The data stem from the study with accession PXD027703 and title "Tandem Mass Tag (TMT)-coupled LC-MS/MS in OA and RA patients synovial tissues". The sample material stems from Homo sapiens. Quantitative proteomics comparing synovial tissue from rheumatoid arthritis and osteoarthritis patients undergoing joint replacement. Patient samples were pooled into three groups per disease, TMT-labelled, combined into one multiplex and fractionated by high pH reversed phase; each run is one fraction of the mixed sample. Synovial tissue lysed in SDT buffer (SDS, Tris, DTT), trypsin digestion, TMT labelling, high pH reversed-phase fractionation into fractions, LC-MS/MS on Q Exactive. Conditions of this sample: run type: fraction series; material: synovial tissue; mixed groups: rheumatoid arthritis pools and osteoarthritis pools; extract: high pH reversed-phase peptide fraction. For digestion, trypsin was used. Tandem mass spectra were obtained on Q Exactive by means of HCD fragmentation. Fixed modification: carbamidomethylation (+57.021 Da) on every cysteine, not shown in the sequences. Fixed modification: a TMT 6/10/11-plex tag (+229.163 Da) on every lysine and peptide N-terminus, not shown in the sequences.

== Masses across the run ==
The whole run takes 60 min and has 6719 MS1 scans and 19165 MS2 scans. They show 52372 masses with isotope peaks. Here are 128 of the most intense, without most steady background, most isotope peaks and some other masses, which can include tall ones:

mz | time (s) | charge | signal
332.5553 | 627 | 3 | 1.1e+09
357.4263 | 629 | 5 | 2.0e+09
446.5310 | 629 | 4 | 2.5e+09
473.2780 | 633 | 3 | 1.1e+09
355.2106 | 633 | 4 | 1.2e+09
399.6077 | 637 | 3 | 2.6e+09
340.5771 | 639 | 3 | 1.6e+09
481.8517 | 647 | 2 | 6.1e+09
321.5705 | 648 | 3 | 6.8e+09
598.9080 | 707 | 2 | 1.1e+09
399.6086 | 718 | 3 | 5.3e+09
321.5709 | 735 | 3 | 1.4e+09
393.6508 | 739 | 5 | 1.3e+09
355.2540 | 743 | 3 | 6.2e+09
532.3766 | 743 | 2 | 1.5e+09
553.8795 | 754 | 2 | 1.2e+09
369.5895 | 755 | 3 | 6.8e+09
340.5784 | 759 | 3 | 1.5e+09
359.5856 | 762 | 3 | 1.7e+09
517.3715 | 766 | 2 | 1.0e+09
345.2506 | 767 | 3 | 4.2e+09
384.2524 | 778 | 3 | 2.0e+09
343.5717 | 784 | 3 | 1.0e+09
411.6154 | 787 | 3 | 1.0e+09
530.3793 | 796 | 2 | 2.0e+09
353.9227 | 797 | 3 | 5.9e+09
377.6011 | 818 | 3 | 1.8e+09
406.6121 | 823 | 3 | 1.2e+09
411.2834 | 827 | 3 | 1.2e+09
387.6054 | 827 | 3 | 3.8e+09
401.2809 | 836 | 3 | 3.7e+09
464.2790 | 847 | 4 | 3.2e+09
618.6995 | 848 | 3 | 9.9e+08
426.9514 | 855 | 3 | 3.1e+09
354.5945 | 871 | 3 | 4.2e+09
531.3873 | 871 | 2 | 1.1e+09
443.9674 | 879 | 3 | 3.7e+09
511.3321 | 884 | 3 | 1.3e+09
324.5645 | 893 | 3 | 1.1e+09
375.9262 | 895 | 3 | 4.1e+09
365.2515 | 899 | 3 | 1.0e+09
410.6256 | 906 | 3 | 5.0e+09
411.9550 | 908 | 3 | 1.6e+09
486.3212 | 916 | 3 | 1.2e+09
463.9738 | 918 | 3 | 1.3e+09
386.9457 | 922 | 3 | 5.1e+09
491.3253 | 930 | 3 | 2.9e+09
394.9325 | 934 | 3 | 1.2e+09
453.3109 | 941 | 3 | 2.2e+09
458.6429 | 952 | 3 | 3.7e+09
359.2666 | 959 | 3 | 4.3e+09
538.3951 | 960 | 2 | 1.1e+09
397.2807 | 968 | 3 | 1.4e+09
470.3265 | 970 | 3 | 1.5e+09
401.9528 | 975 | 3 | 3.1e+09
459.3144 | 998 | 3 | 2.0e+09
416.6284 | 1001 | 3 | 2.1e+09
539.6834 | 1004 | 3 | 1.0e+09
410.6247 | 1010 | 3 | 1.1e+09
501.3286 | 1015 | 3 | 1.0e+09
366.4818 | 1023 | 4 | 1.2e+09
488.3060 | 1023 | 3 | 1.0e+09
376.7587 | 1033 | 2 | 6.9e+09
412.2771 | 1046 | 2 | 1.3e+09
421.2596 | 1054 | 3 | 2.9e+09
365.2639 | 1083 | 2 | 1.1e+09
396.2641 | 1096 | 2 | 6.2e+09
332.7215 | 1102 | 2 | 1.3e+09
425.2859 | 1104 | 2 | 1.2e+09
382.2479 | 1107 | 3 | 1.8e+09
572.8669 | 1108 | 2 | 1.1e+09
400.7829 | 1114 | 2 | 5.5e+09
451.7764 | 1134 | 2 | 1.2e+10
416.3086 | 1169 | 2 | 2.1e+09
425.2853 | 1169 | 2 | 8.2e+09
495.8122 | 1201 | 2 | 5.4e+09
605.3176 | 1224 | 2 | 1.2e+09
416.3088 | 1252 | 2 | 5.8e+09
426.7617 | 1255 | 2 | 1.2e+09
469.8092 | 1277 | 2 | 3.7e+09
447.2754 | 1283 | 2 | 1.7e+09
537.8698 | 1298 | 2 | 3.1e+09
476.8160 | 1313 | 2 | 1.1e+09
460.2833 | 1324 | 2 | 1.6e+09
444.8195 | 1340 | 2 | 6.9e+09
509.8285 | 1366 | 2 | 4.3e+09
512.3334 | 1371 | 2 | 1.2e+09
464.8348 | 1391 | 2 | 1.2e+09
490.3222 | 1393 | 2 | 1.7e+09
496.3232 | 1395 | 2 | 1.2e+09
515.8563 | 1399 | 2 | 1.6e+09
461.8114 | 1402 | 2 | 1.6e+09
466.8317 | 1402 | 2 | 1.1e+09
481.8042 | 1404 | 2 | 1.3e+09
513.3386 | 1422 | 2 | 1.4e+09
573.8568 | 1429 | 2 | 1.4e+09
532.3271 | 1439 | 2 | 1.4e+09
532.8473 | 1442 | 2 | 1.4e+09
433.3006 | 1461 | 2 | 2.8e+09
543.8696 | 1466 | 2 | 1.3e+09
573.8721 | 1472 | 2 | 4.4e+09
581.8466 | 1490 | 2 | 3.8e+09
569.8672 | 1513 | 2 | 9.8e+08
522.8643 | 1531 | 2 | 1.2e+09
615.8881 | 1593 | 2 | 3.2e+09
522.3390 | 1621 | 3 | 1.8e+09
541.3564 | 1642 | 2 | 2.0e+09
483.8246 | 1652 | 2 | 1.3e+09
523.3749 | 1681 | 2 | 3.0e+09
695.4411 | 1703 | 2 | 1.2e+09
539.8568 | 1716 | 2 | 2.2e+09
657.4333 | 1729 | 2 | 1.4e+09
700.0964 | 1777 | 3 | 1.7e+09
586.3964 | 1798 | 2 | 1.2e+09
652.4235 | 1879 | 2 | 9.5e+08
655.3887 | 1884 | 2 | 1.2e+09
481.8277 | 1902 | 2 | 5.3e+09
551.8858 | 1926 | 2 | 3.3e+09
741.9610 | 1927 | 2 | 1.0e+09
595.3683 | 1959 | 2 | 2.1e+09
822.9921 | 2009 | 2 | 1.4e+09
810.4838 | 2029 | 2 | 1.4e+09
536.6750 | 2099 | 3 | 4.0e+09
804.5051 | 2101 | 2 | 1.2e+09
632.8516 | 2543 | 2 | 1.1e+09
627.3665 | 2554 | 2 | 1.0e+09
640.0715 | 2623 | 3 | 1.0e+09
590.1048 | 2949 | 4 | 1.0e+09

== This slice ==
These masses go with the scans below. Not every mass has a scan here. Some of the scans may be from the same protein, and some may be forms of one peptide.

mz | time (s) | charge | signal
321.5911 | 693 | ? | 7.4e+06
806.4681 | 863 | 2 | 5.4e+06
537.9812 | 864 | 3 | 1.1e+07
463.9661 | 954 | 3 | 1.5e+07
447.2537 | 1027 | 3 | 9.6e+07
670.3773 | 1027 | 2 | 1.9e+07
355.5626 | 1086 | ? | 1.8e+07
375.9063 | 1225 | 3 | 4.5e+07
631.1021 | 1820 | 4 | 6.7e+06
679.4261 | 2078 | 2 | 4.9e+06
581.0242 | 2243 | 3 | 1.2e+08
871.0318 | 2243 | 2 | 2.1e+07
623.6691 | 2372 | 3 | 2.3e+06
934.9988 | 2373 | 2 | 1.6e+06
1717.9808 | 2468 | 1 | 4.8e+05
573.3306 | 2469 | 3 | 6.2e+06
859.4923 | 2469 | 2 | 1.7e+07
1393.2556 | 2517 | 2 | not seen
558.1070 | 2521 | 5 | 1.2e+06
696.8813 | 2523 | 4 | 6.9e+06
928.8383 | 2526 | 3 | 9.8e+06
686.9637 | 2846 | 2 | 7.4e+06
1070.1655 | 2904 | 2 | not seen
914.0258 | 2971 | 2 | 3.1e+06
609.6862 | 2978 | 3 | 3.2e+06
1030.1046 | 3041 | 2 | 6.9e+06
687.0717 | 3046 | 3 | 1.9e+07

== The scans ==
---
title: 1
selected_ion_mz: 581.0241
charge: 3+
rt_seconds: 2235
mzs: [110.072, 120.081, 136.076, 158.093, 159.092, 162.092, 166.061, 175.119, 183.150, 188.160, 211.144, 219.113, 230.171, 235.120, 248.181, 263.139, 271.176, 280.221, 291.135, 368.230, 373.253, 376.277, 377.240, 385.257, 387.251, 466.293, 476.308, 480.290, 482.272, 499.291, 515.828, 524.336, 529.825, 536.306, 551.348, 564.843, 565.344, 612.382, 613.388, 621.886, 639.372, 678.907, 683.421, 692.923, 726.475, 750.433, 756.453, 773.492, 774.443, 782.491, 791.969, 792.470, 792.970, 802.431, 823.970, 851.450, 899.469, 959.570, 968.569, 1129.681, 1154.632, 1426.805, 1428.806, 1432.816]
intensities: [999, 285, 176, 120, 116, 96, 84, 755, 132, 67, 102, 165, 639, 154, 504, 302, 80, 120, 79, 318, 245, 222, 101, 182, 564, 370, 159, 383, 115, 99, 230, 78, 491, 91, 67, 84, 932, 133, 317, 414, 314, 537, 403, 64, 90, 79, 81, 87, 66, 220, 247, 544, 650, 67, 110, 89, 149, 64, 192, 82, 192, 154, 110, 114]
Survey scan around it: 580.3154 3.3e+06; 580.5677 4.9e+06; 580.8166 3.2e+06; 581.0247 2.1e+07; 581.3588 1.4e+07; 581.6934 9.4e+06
Best match: KGEWVALNPLR (99%)
Protein: Complement factor H (CFH, P08603)
Fragment annotation: 175.119 = y1+, 385.257 = y3+, 612.382 = y5+, 683.421 = y6+, 782.491 = y7+, 968.569 = y8+, 1154.632 = y10+, 773.492 = b3+, 387.251 = b3++, 959.570 = b4+, 480.290 = b4++, 529.825 = b5++, 1129.681 = b6+, 565.344 = b6++, 621.886 = b7++, 678.907 = b8++, 158.093 = y1-NH3+, 271.176 = y2-NH3+, 368.230 = y3-NH3+, 482.272 = y4-NH3+, 183.150 = int PL-CO, 211.144 = int PL, 159.092 = immonium W, 230.171 = intact tag

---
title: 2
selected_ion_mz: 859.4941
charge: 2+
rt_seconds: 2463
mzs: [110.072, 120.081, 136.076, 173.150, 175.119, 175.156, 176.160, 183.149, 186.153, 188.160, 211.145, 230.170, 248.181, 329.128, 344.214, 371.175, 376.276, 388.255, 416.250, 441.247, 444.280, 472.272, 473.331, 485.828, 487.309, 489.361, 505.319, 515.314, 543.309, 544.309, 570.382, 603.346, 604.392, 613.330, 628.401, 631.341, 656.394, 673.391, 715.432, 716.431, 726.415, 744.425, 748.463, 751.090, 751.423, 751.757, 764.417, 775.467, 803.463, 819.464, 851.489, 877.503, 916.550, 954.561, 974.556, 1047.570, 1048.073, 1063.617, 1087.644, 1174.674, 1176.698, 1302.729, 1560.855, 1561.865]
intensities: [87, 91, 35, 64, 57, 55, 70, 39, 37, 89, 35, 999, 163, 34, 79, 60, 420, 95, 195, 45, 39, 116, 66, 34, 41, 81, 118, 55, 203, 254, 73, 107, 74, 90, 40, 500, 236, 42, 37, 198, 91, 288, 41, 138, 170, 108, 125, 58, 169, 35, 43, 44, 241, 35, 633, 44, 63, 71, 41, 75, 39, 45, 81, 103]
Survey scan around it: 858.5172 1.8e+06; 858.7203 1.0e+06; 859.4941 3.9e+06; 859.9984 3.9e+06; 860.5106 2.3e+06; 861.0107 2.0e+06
Best match: WQSIPLCVEK (99%)
Protein: Complement factor H (CFH, P08603)
Fragment annotation: 376.276 = y1+, 505.319 = y2+, 604.392 = y3+, 764.417 = y4+, 877.503 = y5+, 974.556 = y6+, 1087.644 = y7+, 1174.674 = y8+, 1302.729 = y9+, 416.250 = b1+, 544.309 = b2+, 631.341 = b3+, 744.425 = b4+, 954.561 = b6+, 487.309 = y2-H2O+, 613.330 = b3-H2O+, 726.415 = b4-H2O+, 388.255 = a1+, 603.346 = a3+, 716.431 = a4+, 183.149 = int IP-CO, 211.145 = int IP, 371.175 = int PLC, 230.170 = intact tag

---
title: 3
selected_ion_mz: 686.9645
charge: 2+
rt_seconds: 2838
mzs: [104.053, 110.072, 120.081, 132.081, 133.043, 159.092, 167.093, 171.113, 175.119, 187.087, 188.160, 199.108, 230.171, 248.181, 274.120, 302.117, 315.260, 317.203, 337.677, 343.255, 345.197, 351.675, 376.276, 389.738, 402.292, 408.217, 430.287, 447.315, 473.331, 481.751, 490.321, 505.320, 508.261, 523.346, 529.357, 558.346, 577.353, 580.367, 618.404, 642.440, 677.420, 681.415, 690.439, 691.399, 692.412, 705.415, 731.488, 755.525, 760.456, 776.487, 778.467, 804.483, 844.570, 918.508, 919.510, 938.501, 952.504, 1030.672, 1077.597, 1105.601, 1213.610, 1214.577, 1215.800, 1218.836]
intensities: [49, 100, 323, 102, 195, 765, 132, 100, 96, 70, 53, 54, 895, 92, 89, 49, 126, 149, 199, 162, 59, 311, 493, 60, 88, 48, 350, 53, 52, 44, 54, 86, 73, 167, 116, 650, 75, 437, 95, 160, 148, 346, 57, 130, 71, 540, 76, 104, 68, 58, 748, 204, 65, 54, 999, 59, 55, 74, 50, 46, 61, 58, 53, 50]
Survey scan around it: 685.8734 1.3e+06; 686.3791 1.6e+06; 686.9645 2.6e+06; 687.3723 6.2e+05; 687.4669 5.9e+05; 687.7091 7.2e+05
Best match: LSVLLLEK (99%)
Protein: Triokinase/FMN cyclase (TKFC, Q3LXA3)
Fragment annotation: 376.276 = y1+, 505.320 = y2+, 618.404 = y3+, 731.488 = y4+, 844.570 = y5+, 1030.672 = y7+, 343.255 = b1+, 430.287 = b2+, 529.357 = b3+, 642.440 = b4+, 755.525 = b5+, 315.260 = a1+, 402.292 = a2+, 230.171 = intact tag
Likely interfering peptide: TIQFVDWCPTGFK, 3+, precursor 686.37. Ions: 523.346 = y2+, 580.367 = y3+, 681.415 = y4+, 778.467 = y5+, 938.501 = y6+

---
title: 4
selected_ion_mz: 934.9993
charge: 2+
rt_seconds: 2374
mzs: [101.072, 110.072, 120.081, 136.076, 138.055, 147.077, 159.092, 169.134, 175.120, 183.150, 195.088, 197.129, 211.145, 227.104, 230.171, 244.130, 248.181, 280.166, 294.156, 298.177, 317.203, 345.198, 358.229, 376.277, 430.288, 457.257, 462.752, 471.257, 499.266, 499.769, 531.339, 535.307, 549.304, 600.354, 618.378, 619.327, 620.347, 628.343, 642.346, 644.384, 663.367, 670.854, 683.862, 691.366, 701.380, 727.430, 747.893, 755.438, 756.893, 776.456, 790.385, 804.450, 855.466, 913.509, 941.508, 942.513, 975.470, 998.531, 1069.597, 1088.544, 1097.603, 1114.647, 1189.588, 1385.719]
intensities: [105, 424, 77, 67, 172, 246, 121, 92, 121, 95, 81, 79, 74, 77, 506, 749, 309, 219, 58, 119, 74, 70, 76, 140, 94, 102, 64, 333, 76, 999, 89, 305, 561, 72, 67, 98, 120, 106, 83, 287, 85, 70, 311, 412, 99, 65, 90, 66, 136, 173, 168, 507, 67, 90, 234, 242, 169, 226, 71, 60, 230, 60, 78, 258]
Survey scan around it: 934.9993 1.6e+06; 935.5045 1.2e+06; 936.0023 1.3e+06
Best match: SITCIHGVWTQLPQ (99%)
Protein: Complement factor H (CFH, P08603)
Fragment annotation: 147.077 = y1+, 244.130 = y2+, 317.203 = b1+, 430.288 = b2+, 531.339 = b3+, 691.366 = b4+, 804.450 = b5+, 941.508 = b6+, 998.531 = b7+, 499.769 = b7++, 1097.603 = b8+, 549.304 = b8++, 642.346 = b9++, 756.893 = b11++, 227.104 = y2-NH3+, 683.862 = b10-H2O++, 747.893 = b11-H2O++, 663.367 = a4+, 776.456 = a5+, 913.509 = a6+, 183.150 = int LP-CO, 195.088 = int HG, 211.145 = int LP, 294.156 = int HGV, 101.072 = immonium Q, 110.072 = immonium H, 159.092 = immonium W, 230.171 = intact tag, 942.513 = b6+ M+1

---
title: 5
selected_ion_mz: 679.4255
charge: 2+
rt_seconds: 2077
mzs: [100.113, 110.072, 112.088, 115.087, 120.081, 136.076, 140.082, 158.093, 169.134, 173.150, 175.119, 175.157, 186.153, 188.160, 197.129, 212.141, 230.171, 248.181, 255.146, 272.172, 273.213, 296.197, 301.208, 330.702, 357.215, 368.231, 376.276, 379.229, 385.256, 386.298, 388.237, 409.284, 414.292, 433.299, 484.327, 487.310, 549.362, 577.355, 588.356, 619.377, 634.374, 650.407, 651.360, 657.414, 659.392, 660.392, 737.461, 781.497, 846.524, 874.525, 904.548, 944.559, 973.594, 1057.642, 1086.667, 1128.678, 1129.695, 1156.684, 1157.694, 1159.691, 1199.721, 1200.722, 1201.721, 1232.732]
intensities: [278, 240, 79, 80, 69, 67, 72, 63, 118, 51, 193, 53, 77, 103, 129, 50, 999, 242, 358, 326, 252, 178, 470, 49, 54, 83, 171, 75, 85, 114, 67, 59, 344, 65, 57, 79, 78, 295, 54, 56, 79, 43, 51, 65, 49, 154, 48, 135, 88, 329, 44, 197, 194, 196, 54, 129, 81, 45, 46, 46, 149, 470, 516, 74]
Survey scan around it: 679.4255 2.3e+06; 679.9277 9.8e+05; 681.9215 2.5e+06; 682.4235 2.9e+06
Best match: ALYTPVVLPR (99%)
Protein: Angiotensinogen (AGT, P01019)
Fragment annotation: 175.119 = y1+, 272.172 = y2+, 385.256 = y3+, 484.327 = y4+, 781.497 = y7+, 944.559 = y8+, 1057.642 = y9+, 301.208 = b1+, 414.292 = b2+, 577.355 = b3+, 874.525 = b6+, 973.594 = b7+, 158.093 = y1-NH3+, 255.146 = y2-NH3+, 368.231 = y3-NH3+, 660.392 = b4-H2O+, 273.213 = a1+, 386.298 = a2+, 549.362 = a3+, 169.134 = int PV-CO, 197.129 = int PV, 296.197 = int PVV, 409.284 = int PVVL, 112.088 = immonium R-NH3, 136.076 = immonium Y, 230.171 = intact tag

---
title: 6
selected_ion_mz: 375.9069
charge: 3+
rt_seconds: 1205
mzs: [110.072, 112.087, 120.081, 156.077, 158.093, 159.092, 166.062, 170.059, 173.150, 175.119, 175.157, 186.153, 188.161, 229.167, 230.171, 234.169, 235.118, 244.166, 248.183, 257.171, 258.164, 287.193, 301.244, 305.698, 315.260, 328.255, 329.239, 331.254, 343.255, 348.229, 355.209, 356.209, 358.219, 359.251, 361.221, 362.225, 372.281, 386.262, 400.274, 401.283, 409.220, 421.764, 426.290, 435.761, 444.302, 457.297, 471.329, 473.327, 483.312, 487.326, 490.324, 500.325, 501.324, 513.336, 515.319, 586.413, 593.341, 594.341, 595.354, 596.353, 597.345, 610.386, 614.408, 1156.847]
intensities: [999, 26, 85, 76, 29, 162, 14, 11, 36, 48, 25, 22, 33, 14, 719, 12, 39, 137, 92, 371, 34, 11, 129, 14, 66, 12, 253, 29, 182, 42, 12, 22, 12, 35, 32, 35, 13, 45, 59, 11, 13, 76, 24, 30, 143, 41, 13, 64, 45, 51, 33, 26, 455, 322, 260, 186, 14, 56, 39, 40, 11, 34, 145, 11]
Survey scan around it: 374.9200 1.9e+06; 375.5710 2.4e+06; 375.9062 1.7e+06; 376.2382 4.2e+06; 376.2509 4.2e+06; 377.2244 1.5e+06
Best match: no peptide assigned

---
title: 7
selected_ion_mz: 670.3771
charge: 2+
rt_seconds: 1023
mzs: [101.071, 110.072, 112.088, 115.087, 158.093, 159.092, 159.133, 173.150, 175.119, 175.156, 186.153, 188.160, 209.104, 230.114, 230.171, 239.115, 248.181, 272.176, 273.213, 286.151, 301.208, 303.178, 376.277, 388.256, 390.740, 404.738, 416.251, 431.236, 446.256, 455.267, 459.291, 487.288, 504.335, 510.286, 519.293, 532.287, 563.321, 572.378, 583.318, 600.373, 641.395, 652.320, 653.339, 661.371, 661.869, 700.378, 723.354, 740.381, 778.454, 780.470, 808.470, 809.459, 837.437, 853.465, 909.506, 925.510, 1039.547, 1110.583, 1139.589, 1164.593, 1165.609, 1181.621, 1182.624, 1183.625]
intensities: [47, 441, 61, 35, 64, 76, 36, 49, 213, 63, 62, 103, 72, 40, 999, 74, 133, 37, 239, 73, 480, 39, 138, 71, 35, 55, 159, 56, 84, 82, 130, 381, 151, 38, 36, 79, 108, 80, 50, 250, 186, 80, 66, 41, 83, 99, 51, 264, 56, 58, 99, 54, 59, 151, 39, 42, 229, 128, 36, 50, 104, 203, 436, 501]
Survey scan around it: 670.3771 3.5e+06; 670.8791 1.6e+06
Best match: AWIAHTQQR (99%)
Protein: Reticulocalbin-3 (RCN3, Q96D15)
Fragment annotation: 175.119 = y1+, 303.178 = y2+, 431.236 = y3+, 532.287 = y4+, 740.381 = y6+, 853.465 = y7+, 1039.547 = y8+, 301.208 = b1+, 487.288 = b2+, 600.373 = b3+, 808.470 = b5+, 404.738 = b5++, 519.293 = b7++, 583.318 = b8++, 158.093 = y1-NH3+, 286.151 = y2-NH3+, 652.320 = y5-NH3+, 723.354 = y6-NH3+, 446.256 = b6-H2O++, 510.286 = b7-H2O++, 273.213 = a1+, 459.291 = a2+, 572.378 = a3+, 780.470 = a5+, 661.371 = parent-H2O++, 661.869 = parent-NH3++, 209.104 = int AH, 230.114 = int TQ, 239.115 = int HT, 101.071 = immonium Q, 110.072 = immonium H, 112.088 = immonium R-NH3, 159.092 = immonium W, 230.171 = intact tag

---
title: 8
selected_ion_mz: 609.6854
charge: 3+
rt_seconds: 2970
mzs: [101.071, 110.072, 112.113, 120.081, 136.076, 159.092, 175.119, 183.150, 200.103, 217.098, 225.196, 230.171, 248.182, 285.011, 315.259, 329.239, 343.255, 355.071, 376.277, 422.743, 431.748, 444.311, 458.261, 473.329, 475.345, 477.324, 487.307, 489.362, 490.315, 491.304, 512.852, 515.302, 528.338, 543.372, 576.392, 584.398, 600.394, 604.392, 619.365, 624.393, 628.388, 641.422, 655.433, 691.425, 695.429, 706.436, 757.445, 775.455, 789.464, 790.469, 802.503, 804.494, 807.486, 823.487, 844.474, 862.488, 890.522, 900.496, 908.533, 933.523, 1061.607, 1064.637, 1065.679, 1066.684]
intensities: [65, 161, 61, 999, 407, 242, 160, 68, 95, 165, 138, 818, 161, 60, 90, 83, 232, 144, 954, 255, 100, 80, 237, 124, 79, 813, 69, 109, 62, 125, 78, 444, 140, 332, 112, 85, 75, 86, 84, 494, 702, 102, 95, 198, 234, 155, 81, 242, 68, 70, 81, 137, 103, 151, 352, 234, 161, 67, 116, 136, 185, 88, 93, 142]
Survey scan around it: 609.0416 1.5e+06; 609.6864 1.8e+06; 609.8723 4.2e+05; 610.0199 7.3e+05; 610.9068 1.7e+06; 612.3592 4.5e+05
Best match: VGEIFSAAGAAFTK (99%)
Protein: BPTF-associated chromatin complex component 1 (BACC1, Q8IXM2)
Fragment annotation: 376.277 = y1+, 477.324 = y2+, 624.393 = y3+, 695.429 = y4+, 823.487 = y6+, 329.239 = b1+, 515.302 = b3+, 628.388 = b4+, 775.455 = b5+, 862.488 = b6+, 933.523 = b7+, 757.445 = b5-H2O+, 844.474 = b6-H2O+, 487.307 = a3+, 600.394 = a4+, 200.103 = int AAG, 120.081 = immonium F, 230.171 = intact tag

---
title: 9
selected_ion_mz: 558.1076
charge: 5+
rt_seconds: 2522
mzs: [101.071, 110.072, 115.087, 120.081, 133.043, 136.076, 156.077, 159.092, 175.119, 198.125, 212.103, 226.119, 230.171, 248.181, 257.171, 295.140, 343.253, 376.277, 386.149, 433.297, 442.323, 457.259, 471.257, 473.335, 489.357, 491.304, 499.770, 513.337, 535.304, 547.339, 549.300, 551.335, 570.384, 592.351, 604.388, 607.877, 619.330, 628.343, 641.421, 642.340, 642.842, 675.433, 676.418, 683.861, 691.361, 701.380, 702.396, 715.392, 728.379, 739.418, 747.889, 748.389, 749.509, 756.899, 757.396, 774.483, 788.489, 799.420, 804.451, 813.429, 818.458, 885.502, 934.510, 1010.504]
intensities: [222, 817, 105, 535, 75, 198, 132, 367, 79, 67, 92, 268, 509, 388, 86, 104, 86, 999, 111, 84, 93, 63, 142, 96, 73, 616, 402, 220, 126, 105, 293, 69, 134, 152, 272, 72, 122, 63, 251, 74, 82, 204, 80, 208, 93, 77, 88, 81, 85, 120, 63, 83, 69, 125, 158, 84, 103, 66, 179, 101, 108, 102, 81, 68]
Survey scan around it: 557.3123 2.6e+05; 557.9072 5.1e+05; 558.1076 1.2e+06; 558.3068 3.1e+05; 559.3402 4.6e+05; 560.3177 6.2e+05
Best match: SITCIHGVWTQLPQCVAIDK isolated at M+2 (98%)
Protein: Complement factor H (CFH, P08603)
Fragment annotation: 376.277 = y1+, 491.304 = y2+, 604.388 = y3+, 675.433 = y4+, 774.483 = y5+, 934.510 = y6+, 691.361 = b4+, 804.451 = b5+, 471.257 = b6++, 499.770 = b7++, 549.300 = b8++, 642.340 = b9++, 756.899 = b11++, 813.429 = b12++, 628.343 = y9-NH3++, 683.861 = b10-H2O++, 747.889 = b11-H2O++, 748.389 = b11-NH3++, 198.125 = int PQ-CO, 226.119 = int PQ, 386.149 = int PQC, 101.071 = immonium Q, 110.072 = immonium H, 133.043 = immonium C(cam), 159.092 = immonium W, 230.171 = intact tag, 642.842 = b9++ M+1, 757.396 = b11++ M+1

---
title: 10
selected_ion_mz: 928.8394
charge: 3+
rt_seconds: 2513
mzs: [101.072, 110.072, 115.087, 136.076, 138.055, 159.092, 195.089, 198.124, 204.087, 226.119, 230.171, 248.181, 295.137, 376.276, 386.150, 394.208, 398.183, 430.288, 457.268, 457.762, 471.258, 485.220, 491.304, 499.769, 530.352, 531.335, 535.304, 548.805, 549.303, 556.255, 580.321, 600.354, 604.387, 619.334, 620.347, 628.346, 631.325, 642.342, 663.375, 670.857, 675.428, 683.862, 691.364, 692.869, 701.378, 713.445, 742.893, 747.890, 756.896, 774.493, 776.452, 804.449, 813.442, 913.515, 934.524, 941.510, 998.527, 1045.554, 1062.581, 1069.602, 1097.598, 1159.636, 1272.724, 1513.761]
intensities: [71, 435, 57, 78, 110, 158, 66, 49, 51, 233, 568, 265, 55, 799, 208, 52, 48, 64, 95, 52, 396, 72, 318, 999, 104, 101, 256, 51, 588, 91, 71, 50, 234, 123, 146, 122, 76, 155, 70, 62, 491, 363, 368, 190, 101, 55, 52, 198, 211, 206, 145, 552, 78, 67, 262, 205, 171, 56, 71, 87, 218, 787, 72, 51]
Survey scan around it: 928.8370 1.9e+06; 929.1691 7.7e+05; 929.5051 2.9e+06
Against scan 4, this peptide measures about 915.51 Da heavier. Recurring here: that scan's b5+, b6+, b7+, b7++, b8+, b8++, b9++ and b11++. Moved by the same mass: scan 4's y1+ to 1062.581 (y7+ here), y2+ to 1159.636 (y8+ here).
Best match: SITCIHGVWTQLPQCVAIDK (99%)
Protein: Complement factor H (CFH, P08603)
Fragment annotation: 376.276 = y1+, 491.304 = y2+, 604.387 = y3+, 675.428 = y4+, 774.493 = y5+, 934.524 = y6+, 1062.581 = y7+, 1159.636 = y8+, 580.321 = y8++, 1272.724 = y9+, 430.288 = b2+, 531.335 = b3+, 691.364 = b4+, 804.449 = b5+, 941.510 = b6+, 471.258 = b6++, 998.527 = b7+, 499.769 = b7++, 1097.598 = b8+, 549.303 = b8++, 642.342 = b9++, 692.869 = b10++, 756.896 = b11++, 813.442 = b12++, 1045.554 = y7-NH3+, 628.346 = y9-NH3++, 683.862 = b10-H2O++, 747.890 = b11-H2O++, 663.375 = a4+, 776.452 = a5+, 913.515 = a6+, 1069.602 = a8+, 195.089 = int HG, 198.124 = int PQ-CO, 226.119 = int PQ, 386.150 = int PQC, 485.220 = int PQCV, 556.255 = int PQCVA, 101.072 = immonium Q, 110.072 = immonium H, 159.092 = immonium W, 230.171 = intact tag

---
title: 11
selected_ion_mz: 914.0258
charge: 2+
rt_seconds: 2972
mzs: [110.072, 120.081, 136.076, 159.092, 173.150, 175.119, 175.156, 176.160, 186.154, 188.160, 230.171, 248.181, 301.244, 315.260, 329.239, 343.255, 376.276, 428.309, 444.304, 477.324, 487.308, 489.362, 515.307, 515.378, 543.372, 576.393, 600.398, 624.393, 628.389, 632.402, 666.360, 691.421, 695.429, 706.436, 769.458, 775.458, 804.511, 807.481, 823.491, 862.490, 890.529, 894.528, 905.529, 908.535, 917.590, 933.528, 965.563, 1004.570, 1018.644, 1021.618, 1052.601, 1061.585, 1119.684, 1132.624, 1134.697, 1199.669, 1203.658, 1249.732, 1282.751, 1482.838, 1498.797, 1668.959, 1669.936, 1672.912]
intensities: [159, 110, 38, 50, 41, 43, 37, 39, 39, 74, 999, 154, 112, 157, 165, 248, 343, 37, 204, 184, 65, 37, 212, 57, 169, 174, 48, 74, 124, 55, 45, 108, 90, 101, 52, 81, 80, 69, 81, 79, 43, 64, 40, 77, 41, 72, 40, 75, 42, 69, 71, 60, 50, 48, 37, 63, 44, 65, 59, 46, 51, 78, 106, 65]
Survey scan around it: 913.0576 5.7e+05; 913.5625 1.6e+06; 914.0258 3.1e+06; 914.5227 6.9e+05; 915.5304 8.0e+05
Same neutral mass as scan 8, at another charge and at about the same time. The peaks in common include scan 8's b5+, b6+, b7+, y1+, y2+, y3+, y4+ and y6+.
Best match: VGEIFSAAGAAFTK (99%)
Protein: BPTF-associated chromatin complex component 1 (BACC1, Q8IXM2)
Fragment annotation: 376.276 = y1+, 477.324 = y2+, 624.393 = y3+, 695.429 = y4+, 823.491 = y6+, 894.528 = y7+, 965.563 = y8+, 1052.601 = y9+, 1199.669 = y10+, 1498.797 = y13+, 329.239 = b1+, 515.307 = b3+, 628.389 = b4+, 775.458 = b5+, 862.490 = b6+, 933.528 = b7+, 1004.570 = b8+, 1061.585 = b9+, 1132.624 = b10+, 1203.658 = b11+, 301.244 = a1+, 487.308 = a3+, 600.398 = a4+, 905.529 = a7+, 120.081 = immonium F, 230.171 = intact tag
Likely interfering peptide: LTVYTTLIDVTK, 2+, precursor 913.06. Ions: 444.304 = b2+, 543.372 = b3+, 576.393 = y3+, 691.421 = y4+, 706.436 = b4+, 804.511 = y5+, 807.481 = b5+, 908.535 = b6+, 917.590 = y6+, 1018.644 = y7+, 1021.618 = b7+, 1119.684 = y8+, 1134.697 = b8+, 1249.732 = b9+, 1282.751 = y9+

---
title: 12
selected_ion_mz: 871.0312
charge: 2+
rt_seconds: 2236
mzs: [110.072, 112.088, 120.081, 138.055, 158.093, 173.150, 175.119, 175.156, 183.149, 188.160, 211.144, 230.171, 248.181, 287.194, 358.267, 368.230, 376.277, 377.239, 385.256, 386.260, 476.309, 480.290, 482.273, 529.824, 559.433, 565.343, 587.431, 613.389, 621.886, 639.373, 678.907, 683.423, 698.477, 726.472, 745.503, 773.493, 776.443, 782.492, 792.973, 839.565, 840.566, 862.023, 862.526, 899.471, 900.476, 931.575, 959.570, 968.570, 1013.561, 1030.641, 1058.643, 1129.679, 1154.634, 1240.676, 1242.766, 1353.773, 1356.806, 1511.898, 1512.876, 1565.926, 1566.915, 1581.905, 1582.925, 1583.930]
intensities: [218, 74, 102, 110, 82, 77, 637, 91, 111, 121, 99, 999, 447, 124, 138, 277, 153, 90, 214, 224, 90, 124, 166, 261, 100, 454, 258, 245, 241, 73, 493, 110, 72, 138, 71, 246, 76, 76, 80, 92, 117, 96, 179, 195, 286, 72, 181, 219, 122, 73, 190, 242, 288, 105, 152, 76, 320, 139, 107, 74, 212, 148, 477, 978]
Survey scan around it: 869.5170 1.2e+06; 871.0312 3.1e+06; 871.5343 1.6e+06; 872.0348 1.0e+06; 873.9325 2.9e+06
The same neutral mass as scan 1, at another charge and at about the same time. The peaks in common include scan 1's b7++, b8++, y1+, y3+, y6+, y7+, y8+ and y10+.
Best match: KGEWVALNPLR (99%)
Protein: Complement factor H (CFH, P08603)
Fragment annotation: 175.119 = y1+, 385.256 = y3+, 683.423 = y6+, 782.492 = y7+, 968.570 = y8+, 1154.634 = y10+, 587.431 = b1+, 773.493 = b3+, 959.570 = b4+, 1058.643 = b5+, 529.824 = b5++, 1129.679 = b6+, 565.343 = b6++, 1242.766 = b7+, 621.886 = b7++, 1356.806 = b8+, 678.907 = b8++, 158.093 = y1-NH3+, 368.230 = y3-NH3+, 482.273 = y4-NH3+, 559.433 = a1+, 745.503 = a3+, 931.575 = a4+, 1030.641 = a5+, 862.023 = parent-H2O++, 862.526 = parent-NH3++, 183.149 = int PL-CO, 211.144 = int PL, 112.088 = immonium R-NH3, 230.171 = intact tag

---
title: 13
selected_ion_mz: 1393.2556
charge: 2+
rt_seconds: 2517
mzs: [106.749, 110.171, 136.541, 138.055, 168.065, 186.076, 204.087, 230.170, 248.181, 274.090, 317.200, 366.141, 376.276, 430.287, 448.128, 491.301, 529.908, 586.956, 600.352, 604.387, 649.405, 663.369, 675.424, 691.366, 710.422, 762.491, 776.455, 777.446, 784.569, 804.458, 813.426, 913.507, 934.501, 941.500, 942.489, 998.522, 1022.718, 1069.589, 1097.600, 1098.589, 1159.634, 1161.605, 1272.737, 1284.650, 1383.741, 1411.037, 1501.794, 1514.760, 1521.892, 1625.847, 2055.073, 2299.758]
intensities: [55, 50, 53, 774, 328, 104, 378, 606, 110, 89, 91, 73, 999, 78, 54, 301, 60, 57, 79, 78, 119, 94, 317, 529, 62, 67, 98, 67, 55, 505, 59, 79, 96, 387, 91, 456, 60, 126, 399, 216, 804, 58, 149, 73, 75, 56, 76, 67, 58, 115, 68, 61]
Best match: SITCIHGVWTQLPQCVAIDK isolated at M+1 (99%)
Protein: Complement factor H (CFH, P08603)
Fragment annotation: 376.276 = y1+, 491.301 = y2+, 604.387 = y3+, 675.424 = y4+, 1159.634 = y8+, 1272.737 = y9+, 317.200 = b1+, 430.287 = b2+, 691.366 = b4+, 804.458 = b5+, 941.500 = b6+, 998.522 = b7+, 1097.600 = b8+, 1625.847 = b12+, 813.426 = b12++, 913.507 = y14-H2O++, 663.369 = a4+, 776.455 = a5+, 1383.741 = parent-H2O++, 230.170 = intact tag

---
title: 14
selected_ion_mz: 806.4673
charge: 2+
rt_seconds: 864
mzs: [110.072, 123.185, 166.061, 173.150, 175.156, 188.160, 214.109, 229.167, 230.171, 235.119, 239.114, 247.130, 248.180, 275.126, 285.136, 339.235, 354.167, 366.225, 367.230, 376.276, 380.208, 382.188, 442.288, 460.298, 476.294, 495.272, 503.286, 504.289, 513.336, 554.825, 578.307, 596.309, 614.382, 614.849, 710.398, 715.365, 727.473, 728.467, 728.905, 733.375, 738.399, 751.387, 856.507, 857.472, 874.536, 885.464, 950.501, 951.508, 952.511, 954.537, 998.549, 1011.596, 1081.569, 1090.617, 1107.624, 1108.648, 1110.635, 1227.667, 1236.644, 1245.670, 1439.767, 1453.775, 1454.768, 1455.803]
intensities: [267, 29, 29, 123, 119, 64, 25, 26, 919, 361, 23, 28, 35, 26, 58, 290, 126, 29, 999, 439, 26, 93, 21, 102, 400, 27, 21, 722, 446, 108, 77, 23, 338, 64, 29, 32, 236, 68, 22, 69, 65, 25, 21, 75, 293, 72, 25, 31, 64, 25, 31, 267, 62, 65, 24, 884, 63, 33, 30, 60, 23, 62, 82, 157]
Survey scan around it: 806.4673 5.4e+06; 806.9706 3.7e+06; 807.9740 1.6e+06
Best match: HHPHFLTHK (99%)
Protein: Unconventional myosin-Ic (MYO1C, O00159)
Fragment annotation: 376.276 = y1+, 513.336 = y2+, 614.382 = y3+, 727.473 = y4+, 874.536 = y5+, 1011.596 = y6+, 1108.648 = y7+, 554.825 = y7++, 367.230 = b1+, 504.289 = b2+, 738.399 = b4+, 885.464 = b5+, 998.549 = b6+, 614.849 = y8-NH3++, 339.235 = a1+, 476.294 = a2+, 857.472 = a5+, 235.119 = int HP, 239.114 = int TH, 285.136 = int HF, 382.188 = int PHF, 495.272 = int PHFL, 733.375 = int PHFLTH, 110.072 = immonium H, 230.171 = intact tag

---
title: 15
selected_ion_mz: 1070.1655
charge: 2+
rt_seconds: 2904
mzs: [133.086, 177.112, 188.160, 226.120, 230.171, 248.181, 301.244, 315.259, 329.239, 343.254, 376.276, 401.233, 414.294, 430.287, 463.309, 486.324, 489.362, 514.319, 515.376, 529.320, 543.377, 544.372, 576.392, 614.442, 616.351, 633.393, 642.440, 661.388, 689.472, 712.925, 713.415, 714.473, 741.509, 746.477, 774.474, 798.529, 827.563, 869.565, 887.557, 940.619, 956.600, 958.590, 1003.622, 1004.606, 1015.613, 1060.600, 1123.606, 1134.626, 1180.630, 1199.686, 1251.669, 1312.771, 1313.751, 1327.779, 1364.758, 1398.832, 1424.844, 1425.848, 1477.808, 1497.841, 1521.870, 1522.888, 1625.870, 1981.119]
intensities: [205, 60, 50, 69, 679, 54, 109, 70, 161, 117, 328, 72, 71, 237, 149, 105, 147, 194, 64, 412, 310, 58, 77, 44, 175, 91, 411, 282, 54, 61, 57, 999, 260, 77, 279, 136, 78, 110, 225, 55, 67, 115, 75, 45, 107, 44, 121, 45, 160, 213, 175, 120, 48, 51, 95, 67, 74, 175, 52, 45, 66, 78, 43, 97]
Best match: VTLVVGASQDIIPQLK (99%)
Protein: Catechol O-methyltransferase (COMT, P21964)
Fragment annotation: 376.276 = y1+, 489.362 = y2+, 714.473 = y4+, 827.563 = y5+, 329.239 = b1+, 430.287 = b2+, 543.377 = b3+, 642.440 = b4+, 741.509 = b5+, 798.529 = b6+, 869.565 = b7+, 956.600 = b8+, 1199.686 = b10+, 1312.771 = b11+, 1425.848 = b12+, 301.244 = a1+, 515.376 = a3+, 614.442 = a4+, 226.120 = int PQ, 230.171 = intact tag

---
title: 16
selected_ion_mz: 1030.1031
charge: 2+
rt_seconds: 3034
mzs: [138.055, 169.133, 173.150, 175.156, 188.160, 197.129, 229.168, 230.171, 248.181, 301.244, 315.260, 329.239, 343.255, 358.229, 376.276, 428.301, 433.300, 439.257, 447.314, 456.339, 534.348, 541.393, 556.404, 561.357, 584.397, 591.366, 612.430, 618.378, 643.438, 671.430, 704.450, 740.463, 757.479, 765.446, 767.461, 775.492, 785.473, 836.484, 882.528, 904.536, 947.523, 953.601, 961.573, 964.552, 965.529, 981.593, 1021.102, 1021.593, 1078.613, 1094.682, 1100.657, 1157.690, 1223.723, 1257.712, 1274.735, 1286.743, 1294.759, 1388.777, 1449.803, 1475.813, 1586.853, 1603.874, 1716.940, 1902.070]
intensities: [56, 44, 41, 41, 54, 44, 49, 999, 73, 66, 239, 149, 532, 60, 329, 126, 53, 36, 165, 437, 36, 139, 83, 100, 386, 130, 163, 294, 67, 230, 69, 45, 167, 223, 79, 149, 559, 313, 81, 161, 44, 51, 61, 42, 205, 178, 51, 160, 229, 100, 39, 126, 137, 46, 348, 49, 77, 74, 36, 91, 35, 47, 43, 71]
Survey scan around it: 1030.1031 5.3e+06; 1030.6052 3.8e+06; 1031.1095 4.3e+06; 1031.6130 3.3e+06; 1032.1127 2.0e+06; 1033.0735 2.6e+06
Best match: LLQSNPVLEAFGNAK (99%)
Protein: Unconventional myosin-Ic (MYO1C, O00159) (or a close relative)
Fragment annotation: 376.276 = y1+, 447.314 = y2+, 561.357 = y3+, 618.378 = y4+, 765.446 = y5+, 836.484 = y6+, 965.529 = y7+, 1078.613 = y8+, 1274.735 = y10+, 1388.777 = y11+, 1475.813 = y12+, 1603.874 = y13+, 1716.940 = y14+, 343.255 = b1+, 456.339 = b2+, 584.397 = b3+, 671.430 = b4+, 785.473 = b5+, 882.528 = b6+, 981.593 = b7+, 1094.682 = b8+, 1223.723 = b9+, 1294.759 = b10+, 947.523 = y7-H2O+, 1257.712 = y10-NH3+, 1586.853 = y13-NH3+, 767.461 = b5-H2O+, 315.260 = a1+, 556.404 = a3+, 643.438 = a4+, 757.479 = a5+, 953.601 = a7+, 1021.102 = parent-H2O++, 1021.593 = parent-NH3++, 169.133 = int PV-CO, 197.129 = int PV, 439.257 = int PVLE, 230.171 = intact tag

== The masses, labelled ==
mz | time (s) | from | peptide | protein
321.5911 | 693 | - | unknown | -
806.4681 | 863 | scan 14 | HHPHFLTHK | MYO1C
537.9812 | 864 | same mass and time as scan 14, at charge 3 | HHPHFLTHK | MYO1C
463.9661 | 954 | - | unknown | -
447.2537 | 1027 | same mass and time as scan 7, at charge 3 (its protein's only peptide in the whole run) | AWIAHTQQR | RCN3 (rests on one peptide)
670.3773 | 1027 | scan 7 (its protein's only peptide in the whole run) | AWIAHTQQR | RCN3 (rests on one peptide)
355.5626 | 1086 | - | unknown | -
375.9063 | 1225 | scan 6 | unknown | -
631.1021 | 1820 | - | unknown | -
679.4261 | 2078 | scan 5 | ALYTPVVLPR | AGT
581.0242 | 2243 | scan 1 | KGEWVALNPLR | CFH
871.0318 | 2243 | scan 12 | KGEWVALNPLR | CFH
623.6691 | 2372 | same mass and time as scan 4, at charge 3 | SITCIHGVWTQLPQ | CFH
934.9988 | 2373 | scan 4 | SITCIHGVWTQLPQ | CFH
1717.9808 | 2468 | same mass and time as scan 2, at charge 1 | WQSIPLCVEK | CFH
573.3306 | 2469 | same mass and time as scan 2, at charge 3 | WQSIPLCVEK | CFH
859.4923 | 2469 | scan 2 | WQSIPLCVEK | CFH
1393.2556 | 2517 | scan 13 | SITCIHGVWTQLPQCVAIDK isolated at M+1 | CFH
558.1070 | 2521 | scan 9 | SITCIHGVWTQLPQCVAIDK isolated at M+2 | CFH
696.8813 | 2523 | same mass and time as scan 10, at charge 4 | SITCIHGVWTQLPQCVAIDK | CFH
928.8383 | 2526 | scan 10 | SITCIHGVWTQLPQCVAIDK | CFH
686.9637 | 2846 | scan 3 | LSVLLLEK | TKFC
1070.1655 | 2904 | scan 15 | VTLVVGASQDIIPQLK | COMT
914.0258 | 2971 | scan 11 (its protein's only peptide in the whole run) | VGEIFSAAGAAFTK | BACC1 (rests on one peptide)
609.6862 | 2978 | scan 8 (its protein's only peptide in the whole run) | VGEIFSAAGAAFTK | BACC1 (rests on one peptide)
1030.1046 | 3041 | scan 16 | LLQSNPVLEAFGNAK | MYO1C (or a close relative)
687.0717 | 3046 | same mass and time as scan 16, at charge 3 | LLQSNPVLEAFGNAK | MYO1C (or a close relative)

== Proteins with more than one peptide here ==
- Scans 1, 2, 4, 9, 10, 12 and 13: 4 peptides of Complement factor H (CFH, P08603). These scans cover residues 68-78, 730-749 and 858-867 of its 1231 residues.
- Scans 14 and 16: 2 peptides of Unconventional myosin-Ic (MYO1C, O00159). These scans cover residues 174-188 and 519-527 of its 1063 residues. 1 of the peptides could also come from a close relative.